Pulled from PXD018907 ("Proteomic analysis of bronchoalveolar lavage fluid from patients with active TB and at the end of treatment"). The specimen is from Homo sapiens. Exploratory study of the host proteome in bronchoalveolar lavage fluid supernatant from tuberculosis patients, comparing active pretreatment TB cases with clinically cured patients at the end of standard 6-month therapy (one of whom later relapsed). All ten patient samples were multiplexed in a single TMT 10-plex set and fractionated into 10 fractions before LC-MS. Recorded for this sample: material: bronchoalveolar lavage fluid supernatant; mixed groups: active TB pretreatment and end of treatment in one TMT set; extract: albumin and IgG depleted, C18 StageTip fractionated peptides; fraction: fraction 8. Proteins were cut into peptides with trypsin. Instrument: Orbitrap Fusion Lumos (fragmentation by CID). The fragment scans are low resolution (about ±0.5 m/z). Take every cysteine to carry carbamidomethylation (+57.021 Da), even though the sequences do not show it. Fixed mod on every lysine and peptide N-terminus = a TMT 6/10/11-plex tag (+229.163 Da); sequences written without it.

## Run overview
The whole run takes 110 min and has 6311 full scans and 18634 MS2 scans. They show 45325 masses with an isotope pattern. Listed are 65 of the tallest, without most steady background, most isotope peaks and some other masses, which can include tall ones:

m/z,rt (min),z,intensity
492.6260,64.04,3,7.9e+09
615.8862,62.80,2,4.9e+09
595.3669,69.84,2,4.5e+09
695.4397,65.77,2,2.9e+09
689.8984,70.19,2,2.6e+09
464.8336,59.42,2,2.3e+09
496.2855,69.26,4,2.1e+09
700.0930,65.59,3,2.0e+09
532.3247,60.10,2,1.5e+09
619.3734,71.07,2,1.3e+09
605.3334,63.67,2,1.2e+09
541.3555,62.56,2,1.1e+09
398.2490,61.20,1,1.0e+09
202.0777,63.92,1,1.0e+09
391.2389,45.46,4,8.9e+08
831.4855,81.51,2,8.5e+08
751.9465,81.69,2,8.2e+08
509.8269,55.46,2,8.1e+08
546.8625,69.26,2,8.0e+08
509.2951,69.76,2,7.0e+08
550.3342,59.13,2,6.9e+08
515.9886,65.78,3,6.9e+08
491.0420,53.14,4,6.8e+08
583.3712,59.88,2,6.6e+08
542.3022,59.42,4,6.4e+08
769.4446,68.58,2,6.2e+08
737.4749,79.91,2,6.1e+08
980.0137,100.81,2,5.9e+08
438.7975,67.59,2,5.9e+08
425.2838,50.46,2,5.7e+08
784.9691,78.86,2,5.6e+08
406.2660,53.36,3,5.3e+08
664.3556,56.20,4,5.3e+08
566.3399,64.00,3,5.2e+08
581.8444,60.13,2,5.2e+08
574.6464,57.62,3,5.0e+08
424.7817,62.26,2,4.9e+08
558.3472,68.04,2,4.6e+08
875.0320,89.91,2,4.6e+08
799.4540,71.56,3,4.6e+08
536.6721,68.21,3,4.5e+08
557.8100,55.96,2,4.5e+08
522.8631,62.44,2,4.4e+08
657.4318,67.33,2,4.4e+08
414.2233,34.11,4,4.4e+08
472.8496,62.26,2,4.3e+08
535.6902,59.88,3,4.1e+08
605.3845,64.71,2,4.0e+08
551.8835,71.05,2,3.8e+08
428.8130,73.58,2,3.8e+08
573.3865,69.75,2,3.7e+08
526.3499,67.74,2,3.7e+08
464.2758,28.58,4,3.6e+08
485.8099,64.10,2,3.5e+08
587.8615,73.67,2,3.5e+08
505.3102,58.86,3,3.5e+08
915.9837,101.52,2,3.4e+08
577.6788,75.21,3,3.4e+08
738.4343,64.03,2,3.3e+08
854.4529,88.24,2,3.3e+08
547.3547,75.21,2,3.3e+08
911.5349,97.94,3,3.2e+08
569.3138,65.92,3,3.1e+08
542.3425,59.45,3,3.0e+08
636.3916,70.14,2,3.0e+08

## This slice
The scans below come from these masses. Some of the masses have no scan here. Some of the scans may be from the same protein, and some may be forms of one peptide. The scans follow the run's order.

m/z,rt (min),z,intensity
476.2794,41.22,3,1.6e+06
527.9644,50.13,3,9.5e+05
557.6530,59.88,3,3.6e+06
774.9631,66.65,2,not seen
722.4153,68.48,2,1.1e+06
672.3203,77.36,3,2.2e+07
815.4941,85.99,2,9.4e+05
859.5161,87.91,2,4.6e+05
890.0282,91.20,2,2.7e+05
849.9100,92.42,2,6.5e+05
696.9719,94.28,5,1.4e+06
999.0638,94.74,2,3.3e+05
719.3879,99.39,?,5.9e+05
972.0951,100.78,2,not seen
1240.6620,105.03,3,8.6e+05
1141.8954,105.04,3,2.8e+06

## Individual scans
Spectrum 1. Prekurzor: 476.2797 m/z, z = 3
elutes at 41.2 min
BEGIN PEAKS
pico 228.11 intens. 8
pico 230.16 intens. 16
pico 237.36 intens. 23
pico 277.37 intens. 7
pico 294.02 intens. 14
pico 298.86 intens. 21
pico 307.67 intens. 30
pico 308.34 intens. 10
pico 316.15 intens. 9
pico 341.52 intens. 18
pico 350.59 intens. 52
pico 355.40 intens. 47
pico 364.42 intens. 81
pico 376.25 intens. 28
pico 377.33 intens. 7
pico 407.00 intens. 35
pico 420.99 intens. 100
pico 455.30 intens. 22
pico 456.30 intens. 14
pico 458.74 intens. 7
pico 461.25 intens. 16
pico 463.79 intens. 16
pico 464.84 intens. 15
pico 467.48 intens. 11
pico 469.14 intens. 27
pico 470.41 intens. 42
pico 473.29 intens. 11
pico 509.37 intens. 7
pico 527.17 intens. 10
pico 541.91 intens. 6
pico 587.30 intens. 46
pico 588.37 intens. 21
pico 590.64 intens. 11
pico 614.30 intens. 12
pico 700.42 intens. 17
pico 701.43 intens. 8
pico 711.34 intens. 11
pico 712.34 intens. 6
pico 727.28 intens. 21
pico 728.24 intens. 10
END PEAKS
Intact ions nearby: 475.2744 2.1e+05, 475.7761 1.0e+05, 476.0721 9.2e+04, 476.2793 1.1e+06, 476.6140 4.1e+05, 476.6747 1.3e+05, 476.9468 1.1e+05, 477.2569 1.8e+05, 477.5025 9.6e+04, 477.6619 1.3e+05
Interpreted peaks:
376.25 → y(1)
473.29 → y(2)
237.36 → y(2)^2
587.30 → y(3)
700.42 → y(4)
350.59 → y(4)^2
407.00 → y(5)^2
527.17 → b(2)
614.30 → b(3)
307.67 → b(3)^2
727.28 → b(4)
364.42 → b(4)^2
420.99 → b(5)^2
455.30 → y(2)-18
509.37 → b(2)-18
355.40 → b(4)-18^2
470.41 → p-18^3
377.33 → y(1) isotope
588.37 → y(3) isotope
701.43 → y(4) isotope
728.24 → b(4) isotope
ID: CHSIINPK
Chance of being right: 99%

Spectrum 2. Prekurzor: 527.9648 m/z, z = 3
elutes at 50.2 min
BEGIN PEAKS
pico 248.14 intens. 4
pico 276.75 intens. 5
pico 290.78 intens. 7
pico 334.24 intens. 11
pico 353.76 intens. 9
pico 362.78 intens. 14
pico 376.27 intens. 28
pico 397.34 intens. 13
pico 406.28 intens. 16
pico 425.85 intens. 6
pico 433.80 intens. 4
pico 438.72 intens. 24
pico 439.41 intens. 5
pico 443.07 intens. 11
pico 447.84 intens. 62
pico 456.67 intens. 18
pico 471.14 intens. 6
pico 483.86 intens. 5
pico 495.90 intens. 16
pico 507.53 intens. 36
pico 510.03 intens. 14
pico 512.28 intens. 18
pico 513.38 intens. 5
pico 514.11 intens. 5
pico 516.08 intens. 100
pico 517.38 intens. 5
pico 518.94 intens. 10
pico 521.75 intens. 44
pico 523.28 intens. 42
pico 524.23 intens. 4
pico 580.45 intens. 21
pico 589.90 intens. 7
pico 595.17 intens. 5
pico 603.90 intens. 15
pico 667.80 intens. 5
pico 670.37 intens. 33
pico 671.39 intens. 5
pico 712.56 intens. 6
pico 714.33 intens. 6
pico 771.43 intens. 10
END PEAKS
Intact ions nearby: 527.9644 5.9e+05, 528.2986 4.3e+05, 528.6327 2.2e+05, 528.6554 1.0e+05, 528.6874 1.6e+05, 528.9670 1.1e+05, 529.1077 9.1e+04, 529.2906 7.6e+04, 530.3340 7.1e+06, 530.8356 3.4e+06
Interpreted peaks:
376.27 → y(1)
523.28 → y(2)
670.37 → y(3)
771.43 → y(4)
580.45 → b(3)
290.78 → b(3)^2
334.24 → b(4)^2
362.78 → b(5)^2
406.28 → b(6)^2
456.67 → b(7)^2
603.90 → b(9)^2
353.76 → b(5)-18^2
397.34 → b(6)-18^2
447.84 → b(7)-18^2
524.23 → y(2) isotope
671.39 → y(3) isotope
ID: NVHSGSTFFK
Chance of being right: 99%

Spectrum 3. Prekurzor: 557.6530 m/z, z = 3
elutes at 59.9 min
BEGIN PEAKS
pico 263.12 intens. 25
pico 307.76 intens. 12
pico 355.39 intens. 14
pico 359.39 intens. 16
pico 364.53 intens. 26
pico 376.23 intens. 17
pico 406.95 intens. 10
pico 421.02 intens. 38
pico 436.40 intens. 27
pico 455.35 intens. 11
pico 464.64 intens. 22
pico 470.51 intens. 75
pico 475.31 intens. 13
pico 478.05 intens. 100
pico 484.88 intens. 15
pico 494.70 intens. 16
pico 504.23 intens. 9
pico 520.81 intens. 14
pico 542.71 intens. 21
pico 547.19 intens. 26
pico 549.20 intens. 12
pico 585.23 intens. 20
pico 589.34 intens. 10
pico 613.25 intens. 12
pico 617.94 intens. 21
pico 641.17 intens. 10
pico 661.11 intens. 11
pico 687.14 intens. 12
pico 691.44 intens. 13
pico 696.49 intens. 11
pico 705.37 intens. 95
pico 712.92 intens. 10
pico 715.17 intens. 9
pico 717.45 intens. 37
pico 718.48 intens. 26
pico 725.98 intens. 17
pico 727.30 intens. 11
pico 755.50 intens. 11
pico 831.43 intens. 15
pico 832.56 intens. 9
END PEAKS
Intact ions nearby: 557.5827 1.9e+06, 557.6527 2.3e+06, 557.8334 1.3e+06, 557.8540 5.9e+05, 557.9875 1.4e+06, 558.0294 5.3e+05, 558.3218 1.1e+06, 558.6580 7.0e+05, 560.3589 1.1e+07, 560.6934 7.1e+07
Compared with scan 1, this peptide measures about 244.12 Da heavier. The peaks in common include that scan's b(3)^2, b(4) and b(5)^2. Moved by the same mass, divided by the ion's charge: that scan's y(2) to 717.45 (y(4) here), y(2)^2 to 359.39 (y(4)^2 here), y(3) to 831.43 (y(5) here).
Interpreted peaks:
263.12 → y(2)
717.45 → y(4)
359.39 → y(4)^2
831.43 → y(5)
307.76 → b(3)^2
727.30 → b(4)
421.02 → b(5)^2
478.05 → b(6)^2
705.37 → b(8)^2
470.51 → b(8)^3
832.56 → y(5) isotope
ID: CHSIINPKPF
Chance of being right: 99%

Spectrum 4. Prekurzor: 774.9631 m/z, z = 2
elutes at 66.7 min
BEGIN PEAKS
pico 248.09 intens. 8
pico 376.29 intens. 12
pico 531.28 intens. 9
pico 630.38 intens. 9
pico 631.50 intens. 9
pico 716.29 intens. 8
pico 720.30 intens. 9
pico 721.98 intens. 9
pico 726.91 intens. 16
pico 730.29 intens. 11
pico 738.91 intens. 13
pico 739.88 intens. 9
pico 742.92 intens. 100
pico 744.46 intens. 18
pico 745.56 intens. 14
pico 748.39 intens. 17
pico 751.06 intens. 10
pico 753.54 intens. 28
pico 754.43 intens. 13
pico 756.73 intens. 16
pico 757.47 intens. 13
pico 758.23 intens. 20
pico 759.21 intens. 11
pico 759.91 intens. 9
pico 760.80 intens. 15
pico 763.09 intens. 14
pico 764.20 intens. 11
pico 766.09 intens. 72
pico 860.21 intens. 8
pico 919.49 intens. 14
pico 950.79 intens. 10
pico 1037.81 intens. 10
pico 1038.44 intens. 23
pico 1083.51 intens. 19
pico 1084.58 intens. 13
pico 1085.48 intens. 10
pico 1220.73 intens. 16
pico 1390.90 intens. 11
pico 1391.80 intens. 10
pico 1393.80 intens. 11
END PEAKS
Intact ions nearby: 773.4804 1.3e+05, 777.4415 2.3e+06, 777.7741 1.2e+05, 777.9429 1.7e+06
Interpreted peaks:
376.29 → y(1)
919.49 → y(6)
1220.73 → y(9)
531.28 → b(3)
630.38 → b(4)
766.09 → p-18^2
ID: VTTVCQALAK
Chance of being right: 99%

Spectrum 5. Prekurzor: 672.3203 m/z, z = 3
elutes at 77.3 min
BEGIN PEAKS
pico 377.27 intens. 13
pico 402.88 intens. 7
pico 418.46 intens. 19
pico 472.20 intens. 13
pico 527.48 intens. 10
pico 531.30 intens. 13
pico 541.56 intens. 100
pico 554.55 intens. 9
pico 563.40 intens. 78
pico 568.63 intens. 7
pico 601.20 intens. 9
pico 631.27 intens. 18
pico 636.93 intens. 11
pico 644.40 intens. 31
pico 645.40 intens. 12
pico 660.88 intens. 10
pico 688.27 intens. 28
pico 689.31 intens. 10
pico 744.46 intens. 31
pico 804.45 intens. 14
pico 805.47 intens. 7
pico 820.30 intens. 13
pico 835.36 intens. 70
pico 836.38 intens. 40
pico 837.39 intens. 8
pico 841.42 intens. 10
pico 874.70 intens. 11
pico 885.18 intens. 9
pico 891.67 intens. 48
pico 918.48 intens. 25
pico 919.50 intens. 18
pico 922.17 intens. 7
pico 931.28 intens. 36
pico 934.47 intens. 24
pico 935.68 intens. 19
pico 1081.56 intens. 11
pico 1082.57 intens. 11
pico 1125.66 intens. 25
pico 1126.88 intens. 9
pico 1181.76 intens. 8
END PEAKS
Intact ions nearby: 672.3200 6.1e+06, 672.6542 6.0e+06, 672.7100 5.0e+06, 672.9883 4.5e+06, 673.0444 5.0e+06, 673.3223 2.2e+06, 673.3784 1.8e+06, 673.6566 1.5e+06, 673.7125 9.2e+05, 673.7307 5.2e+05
Interpreted peaks:
472.20 → y(3)
601.20 → y(4)
688.27 → y(5)
835.36 → y(6)
418.46 → y(6)^2
934.47 → y(7)
820.30 → y(13)^2
377.27 → b(1)
531.30 → b(3)
644.40 → b(4)
804.45 → b(5)
402.88 → b(5)^2
918.48 → b(6)
1081.56 → b(7)
541.56 → b(7)^2
645.40 → b(4) isotope
689.31 → y(5) isotope
805.47 → b(5) isotope
836.38 → y(6) isotope
919.50 → b(6) isotope
ID: FPGLCNYVFSEHCR
Chance of being right: 99%

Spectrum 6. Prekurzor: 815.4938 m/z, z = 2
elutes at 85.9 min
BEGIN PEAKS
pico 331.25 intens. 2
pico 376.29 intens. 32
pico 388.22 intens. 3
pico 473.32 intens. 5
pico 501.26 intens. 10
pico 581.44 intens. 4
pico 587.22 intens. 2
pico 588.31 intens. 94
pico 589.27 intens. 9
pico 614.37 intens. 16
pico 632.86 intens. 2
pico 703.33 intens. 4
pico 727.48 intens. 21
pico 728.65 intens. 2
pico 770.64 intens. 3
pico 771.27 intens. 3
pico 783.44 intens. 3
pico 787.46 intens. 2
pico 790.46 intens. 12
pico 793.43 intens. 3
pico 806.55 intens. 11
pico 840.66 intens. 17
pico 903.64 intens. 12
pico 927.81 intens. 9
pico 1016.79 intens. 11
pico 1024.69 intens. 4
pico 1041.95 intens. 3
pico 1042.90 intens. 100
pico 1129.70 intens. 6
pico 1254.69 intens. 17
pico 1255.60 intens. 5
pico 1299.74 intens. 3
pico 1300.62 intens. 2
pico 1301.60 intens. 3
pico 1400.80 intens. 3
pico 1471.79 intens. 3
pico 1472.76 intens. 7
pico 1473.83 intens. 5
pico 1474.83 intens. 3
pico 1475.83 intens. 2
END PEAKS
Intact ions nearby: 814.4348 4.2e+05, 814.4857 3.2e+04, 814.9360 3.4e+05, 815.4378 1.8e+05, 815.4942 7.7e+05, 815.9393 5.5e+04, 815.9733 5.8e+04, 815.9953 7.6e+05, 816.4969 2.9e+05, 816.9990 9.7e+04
Interpreted peaks:
376.29 → y(1)
588.31 → y(3)
703.33 → y(4)
790.46 → y(5)
903.64 → y(6)
1016.79 → y(7)
1129.70 → y(8)
1299.74 → y(10)
331.25 → b(1)
388.22 → b(2)
501.26 → b(3)
614.37 → b(4)
727.48 → b(5)
840.66 → b(6)
927.81 → b(7)
1042.90 → b(8)
1254.69 → b(10)
1024.69 → b(8)-18
806.55 → p-18^2
589.27 → y(3) isotope
728.65 → b(5) isotope
1255.60 → b(10) isotope
1300.62 → y(10) isotope
ID: TGLLLLSDPDK
Chance of being right: 99%

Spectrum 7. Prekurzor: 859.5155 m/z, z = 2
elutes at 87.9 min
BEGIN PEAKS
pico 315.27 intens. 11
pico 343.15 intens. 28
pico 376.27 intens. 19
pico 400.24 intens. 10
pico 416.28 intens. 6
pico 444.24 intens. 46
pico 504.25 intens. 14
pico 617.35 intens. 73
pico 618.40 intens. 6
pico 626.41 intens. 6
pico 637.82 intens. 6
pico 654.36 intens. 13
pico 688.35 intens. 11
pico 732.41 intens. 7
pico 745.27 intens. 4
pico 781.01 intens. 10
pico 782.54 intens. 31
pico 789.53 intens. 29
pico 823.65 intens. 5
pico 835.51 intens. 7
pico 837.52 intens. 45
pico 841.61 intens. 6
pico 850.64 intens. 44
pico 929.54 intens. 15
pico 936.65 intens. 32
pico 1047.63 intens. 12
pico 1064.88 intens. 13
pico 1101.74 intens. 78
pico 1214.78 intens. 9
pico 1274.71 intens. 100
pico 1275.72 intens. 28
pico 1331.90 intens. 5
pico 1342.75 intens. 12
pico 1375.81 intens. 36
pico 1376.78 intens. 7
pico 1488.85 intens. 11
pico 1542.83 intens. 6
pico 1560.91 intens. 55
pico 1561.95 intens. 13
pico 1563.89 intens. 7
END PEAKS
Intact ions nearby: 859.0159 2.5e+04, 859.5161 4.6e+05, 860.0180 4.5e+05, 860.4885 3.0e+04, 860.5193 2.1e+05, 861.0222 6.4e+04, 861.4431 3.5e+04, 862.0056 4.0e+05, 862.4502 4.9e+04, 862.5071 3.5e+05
Interpreted peaks:
376.27 → y(1)
504.25 → y(2)
617.35 → y(3)
732.41 → y(4)
789.53 → y(5)
936.65 → y(6)
1064.88 → y(7)
1274.71 → y(9)
637.82 → y(9)^2
1375.81 → y(10)
688.35 → y(10)^2
343.15 → b(1)
444.24 → b(2)
654.36 → b(4)
782.54 → b(5)
929.54 → b(6)
1101.74 → b(8)
1214.78 → b(9)
1342.75 → b(10)
1047.63 → y(7)-17
315.27 → a(1)
416.28 → a(2)
626.41 → a(4)
850.64 → p-18^2
618.40 → y(3) isotope
1275.72 → y(9) isotope
1376.78 → y(10) isotope
ID: LTPLQFGN[+0.9840]LQK
Chance of being right: 99%

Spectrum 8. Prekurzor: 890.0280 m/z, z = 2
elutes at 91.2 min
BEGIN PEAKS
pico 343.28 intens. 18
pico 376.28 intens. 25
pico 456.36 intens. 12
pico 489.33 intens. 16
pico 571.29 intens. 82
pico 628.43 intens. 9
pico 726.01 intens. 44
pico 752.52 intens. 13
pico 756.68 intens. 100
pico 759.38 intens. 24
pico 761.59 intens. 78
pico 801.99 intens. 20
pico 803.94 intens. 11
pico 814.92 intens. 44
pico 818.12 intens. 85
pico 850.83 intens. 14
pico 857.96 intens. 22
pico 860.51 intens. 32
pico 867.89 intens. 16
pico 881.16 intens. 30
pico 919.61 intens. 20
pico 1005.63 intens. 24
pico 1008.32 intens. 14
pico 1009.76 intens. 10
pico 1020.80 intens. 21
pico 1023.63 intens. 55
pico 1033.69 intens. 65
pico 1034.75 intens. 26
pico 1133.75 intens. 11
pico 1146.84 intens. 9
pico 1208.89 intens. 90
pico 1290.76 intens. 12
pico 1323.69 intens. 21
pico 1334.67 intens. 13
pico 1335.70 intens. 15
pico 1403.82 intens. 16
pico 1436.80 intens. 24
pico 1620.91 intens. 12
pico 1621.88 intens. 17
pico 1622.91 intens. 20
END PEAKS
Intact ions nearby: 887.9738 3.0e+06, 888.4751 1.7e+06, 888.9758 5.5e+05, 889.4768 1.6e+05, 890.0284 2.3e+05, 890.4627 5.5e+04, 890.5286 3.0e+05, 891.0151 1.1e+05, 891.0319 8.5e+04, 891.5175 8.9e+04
Interpreted peaks:
376.28 → y(1)
489.33 → y(2)
756.68 → y(5)
919.61 → y(6)
1020.80 → y(7)
1208.89 → y(9)
1323.69 → y(10)
1436.80 → y(11)
343.28 → b(1)
456.36 → b(2)
571.29 → b(3)
628.43 → b(4)
759.38 → b(5)
860.51 → b(6)
1023.63 → b(7)
1290.76 → b(10)
1403.82 → b(11)
1133.75 → y(8)-18
1005.63 → b(7)-18
881.16 → p-18^2
ID: IIDGMTYPGIIK
Chance of being right: 99%

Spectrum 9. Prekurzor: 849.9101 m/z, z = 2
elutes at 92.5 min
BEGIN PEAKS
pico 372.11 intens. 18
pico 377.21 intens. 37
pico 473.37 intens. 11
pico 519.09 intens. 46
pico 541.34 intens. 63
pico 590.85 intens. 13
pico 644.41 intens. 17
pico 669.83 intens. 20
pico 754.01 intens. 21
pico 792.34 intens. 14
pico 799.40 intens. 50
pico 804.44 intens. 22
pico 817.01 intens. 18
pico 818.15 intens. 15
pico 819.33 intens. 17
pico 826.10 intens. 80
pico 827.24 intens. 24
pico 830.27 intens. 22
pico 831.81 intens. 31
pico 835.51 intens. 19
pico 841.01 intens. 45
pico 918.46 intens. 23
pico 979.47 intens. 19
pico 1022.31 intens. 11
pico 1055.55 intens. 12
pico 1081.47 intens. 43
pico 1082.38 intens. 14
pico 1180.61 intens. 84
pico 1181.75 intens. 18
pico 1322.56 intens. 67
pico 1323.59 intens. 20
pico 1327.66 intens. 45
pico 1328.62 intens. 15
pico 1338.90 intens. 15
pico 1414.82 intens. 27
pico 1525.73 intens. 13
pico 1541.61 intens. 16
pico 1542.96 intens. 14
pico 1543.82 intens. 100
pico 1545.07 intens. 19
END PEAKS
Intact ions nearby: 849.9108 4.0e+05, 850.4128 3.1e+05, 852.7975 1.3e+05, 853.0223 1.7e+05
Compared with scan 5, this peptide measures about 316.13 Da lighter. Recurring here: that scan's b(1), b(4), b(5), b(6) and b(7). Shifted by that mass: scan 5's y(5) to 372.11 (y(3) here), y(6) to 519.09 (y(4) here).
Interpreted peaks:
372.11 → y(3)
519.09 → y(4)
1055.55 → y(8)
1322.56 → y(11)
377.21 → b(1)
644.41 → b(4)
804.44 → b(5)
918.46 → b(6)
1081.47 → b(7)
1180.61 → b(8)
1327.66 → b(9)
1414.82 → b(10)
1543.82 → b(11)
1525.73 → b(11)-18
841.01 → p-18^2
1082.38 → b(7) isotope
1181.75 → b(8) isotope
1323.59 → y(11) isotope
1328.62 → b(9) isotope
ID: FPGLCNYVFSEH
Chance of being right: 99%

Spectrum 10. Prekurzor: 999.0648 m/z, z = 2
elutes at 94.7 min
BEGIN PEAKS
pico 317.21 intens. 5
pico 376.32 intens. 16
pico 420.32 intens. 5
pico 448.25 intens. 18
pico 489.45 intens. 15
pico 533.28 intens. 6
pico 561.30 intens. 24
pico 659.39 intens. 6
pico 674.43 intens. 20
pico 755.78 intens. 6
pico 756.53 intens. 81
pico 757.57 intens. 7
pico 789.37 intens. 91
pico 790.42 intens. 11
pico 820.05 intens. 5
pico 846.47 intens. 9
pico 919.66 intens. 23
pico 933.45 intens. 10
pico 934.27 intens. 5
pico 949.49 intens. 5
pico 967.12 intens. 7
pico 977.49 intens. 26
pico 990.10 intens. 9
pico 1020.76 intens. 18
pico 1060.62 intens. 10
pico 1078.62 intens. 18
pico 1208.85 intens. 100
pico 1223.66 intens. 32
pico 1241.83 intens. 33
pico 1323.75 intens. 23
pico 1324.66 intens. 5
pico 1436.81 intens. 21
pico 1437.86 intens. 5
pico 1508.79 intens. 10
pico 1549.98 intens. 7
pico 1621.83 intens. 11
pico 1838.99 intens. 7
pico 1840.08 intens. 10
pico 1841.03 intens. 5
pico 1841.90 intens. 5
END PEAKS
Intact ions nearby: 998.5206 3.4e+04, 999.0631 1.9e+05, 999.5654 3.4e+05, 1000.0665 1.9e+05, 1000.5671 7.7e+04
Compared with scan 8, this peptide measures about 218.07 Da heavier. Recurring here: scan 8's y(1), y(2), y(5), y(6), y(7), y(9), y(10) and y(11). Moved by the same mass: scan 8's b(1) to 561.30 (b(3) here), b(2) to 674.43 (b(4) here), b(3) to 789.37 (b(5) here), b(4) to 846.47 (b(6) here), b(5) to 977.49 (b(7) here).
Interpreted peaks:
376.32 → y(1)
489.45 → y(2)
659.39 → y(4)
756.53 → y(5)
919.66 → y(6)
1020.76 → y(7)
1208.85 → y(9)
1323.75 → y(10)
1436.81 → y(11)
1549.98 → y(12)
317.21 → b(1)
448.25 → b(2)
561.30 → b(3)
674.43 → b(4)
789.37 → b(5)
846.47 → b(6)
977.49 → b(7)
1078.62 → b(8)
1241.83 → b(9)
1508.79 → b(12)
1621.83 → b(13)
1060.62 → b(8)-18
1223.66 → b(9)-18
420.32 → a(2)
533.28 → a(3)
949.49 → a(7)
990.10 → p-18^2
757.57 → y(5) isotope
790.42 → b(5) isotope
1324.66 → y(10) isotope
1437.86 → y(11) isotope
ID: SMIIDGMTYPGIIK
Chance of being right: 99%

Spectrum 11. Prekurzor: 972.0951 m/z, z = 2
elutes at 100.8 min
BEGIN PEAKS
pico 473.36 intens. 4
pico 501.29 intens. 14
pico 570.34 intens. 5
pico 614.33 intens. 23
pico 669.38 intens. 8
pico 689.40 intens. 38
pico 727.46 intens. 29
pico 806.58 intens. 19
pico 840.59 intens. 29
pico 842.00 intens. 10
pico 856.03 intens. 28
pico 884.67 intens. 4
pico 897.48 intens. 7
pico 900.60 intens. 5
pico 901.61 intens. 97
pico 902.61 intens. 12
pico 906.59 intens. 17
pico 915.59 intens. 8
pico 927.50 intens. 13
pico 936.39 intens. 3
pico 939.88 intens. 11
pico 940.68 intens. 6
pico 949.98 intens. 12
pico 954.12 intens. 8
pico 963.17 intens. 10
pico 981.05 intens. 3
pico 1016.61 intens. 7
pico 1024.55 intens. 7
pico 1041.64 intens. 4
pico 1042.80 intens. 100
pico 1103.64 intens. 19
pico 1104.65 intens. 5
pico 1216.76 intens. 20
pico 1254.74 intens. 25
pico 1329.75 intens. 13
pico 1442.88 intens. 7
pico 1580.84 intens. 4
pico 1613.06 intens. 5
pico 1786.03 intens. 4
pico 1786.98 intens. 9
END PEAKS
Against scan 6, this peptide measures about 313.20 Da heavier. The peaks in common include that scan's b(3), b(4), b(5), b(6), b(7), b(8) and b(10). Shifted by that mass: scan 6's y(1) to 689.40 (y(4) here), y(3) to 901.61 (y(6) here), y(4) to 1016.61 (y(7) here), y(5) to 1103.64 (y(8) here), y(6) to 1216.76 (y(9) here).
Interpreted peaks:
689.40 → y(4)
901.61 → y(6)
1016.61 → y(7)
1103.64 → y(8)
1216.76 → y(9)
1329.75 → y(10)
1442.88 → y(11)
1613.06 → y(13)
501.29 → b(3)
614.33 → b(4)
727.46 → b(5)
840.59 → b(6)
927.50 → b(7)
1042.80 → b(8)
1254.74 → b(10)
806.58 → b(11)^2
856.03 → b(12)^2
906.59 → b(13)^2
884.67 → y(6)-17
1024.55 → b(8)-18
473.36 → a(3)
963.17 → p-18^2
902.61 → y(6) isotope
1104.65 → y(8) isotope
ID: TGLLLLSDPDKVTI
Chance of being right: 99%

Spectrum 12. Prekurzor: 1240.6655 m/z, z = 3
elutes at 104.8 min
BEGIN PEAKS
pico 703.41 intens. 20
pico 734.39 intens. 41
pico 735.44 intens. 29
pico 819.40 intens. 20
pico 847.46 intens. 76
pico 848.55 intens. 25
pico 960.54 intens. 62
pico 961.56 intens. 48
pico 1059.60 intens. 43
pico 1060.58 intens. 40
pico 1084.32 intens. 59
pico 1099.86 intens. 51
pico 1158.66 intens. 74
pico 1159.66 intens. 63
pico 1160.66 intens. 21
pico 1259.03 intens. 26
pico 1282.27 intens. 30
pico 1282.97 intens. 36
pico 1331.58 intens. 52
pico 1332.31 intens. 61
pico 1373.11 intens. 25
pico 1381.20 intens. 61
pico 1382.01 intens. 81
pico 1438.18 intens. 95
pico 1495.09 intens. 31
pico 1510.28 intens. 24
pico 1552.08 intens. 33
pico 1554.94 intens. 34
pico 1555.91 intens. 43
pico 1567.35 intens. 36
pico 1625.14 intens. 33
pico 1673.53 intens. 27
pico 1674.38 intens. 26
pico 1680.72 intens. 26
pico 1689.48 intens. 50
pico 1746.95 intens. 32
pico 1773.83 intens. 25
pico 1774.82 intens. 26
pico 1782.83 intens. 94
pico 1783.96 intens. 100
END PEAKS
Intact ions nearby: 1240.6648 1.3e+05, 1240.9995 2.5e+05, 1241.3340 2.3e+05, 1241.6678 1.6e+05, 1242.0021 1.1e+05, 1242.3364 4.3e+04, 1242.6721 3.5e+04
Interpreted peaks:
703.41 → y(4)
1158.66 → y(9)
1554.94 → y(13)
1331.58 → y(22)^2
1381.20 → y(23)^2
734.39 → b(4)
847.46 → b(5)
960.54 → b(6)
1059.60 → b(7)
819.40 → a(5)
848.55 → b(5) isotope
961.56 → b(6) isotope
1159.66 → y(9) isotope
ID: DQFNLIVFSTEATQWRPSLVPASAENVNK
Chance of being right: 90%

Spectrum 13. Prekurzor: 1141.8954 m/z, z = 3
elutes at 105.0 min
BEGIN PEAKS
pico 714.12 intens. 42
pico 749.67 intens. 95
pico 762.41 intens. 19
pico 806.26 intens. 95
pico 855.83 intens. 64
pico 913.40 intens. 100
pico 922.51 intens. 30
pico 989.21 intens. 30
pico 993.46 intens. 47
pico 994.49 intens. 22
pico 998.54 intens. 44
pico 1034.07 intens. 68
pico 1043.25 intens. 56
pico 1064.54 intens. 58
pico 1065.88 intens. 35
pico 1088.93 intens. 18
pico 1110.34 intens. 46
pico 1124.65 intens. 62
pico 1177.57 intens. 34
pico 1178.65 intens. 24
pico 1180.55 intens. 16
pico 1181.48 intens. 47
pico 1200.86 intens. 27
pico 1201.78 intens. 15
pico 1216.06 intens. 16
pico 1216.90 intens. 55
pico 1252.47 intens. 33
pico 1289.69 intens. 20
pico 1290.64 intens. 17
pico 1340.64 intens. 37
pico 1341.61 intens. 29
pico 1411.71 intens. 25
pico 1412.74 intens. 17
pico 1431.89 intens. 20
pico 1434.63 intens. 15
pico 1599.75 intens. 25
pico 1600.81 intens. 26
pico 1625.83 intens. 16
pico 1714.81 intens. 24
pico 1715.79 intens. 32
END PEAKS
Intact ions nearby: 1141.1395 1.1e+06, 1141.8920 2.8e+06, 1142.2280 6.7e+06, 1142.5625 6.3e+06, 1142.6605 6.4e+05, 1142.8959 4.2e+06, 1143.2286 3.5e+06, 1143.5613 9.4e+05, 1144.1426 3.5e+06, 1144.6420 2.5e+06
Interpreted peaks:
762.41 → y(6)
922.51 → y(7)
993.46 → y(8)
1064.54 → y(9)
1177.57 → y(10)
1340.64 → y(11)
1411.71 → y(12)
1599.75 → y(14)
1714.81 → y(15)
1434.63 → y(26)^2
1289.69 → b(10)
714.12 → b(11)^2
749.67 → b(12)^2
806.26 → b(13)^2
855.83 → b(14)^2
913.40 → b(15)^2
1180.55 → b(20)^2
1216.06 → b(21)^2
994.49 → y(8) isotope
1178.65 → y(10) isotope
1290.64 → b(10) isotope
1341.61 → y(11) isotope
1412.74 → y(12) isotope
1600.81 → y(14) isotope
ID: TLLGPAFAECHALVDSTAYLAACAQDLCR
Chance of being right: 99%

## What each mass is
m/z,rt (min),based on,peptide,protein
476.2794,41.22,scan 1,CHSIINPK,MUC5B
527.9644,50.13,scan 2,NVHSGSTFFK,ITIH4
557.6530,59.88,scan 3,CHSIINPKPF,MUC5B
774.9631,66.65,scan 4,VTTVCQALAK,PPT1
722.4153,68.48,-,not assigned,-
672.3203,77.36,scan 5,FPGLCNYVFSEHCR,MUC5B
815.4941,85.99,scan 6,TGLLLLSDPDK,ITIH4
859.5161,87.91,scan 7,LTPLQFGN[+0.9840]LQK,MUC5B
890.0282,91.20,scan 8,IIDGMTYPGIIK,ITIH4
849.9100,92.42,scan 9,FPGLCNYVFSEH,MUC5B (or a close relative)
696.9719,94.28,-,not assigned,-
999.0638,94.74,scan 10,SMIIDGMTYPGIIK,ITIH4
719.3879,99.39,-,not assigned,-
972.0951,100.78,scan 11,TGLLLLSDPDKVTI,ITIH4
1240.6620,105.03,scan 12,DQFNLIVFSTEATQWRPSLVPASAENVNK,ITIH4
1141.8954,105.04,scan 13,TLLGPAFAECHALVDSTAYLAACAQDLCR,MUC5B

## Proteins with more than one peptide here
- Scans 1, 3, 5, 7, 9 and 13: 6 peptides of Mucin-5B (MUC5B, Q9HC84). These scans cover residues 95-108, 226-236, 265-293 and 635-644 of its 5762 residues. 1 of the peptides could also come from a close relative.
- Scans 2, 6, 8, 10, 11 and 12: 6 peptides of Inter-alpha-trypsin inhibitor heavy chain H4 (ITIH4, Q14624). These scans cover residues 83-96, 308-336, 617-626 and 832-845 of its 930 residues.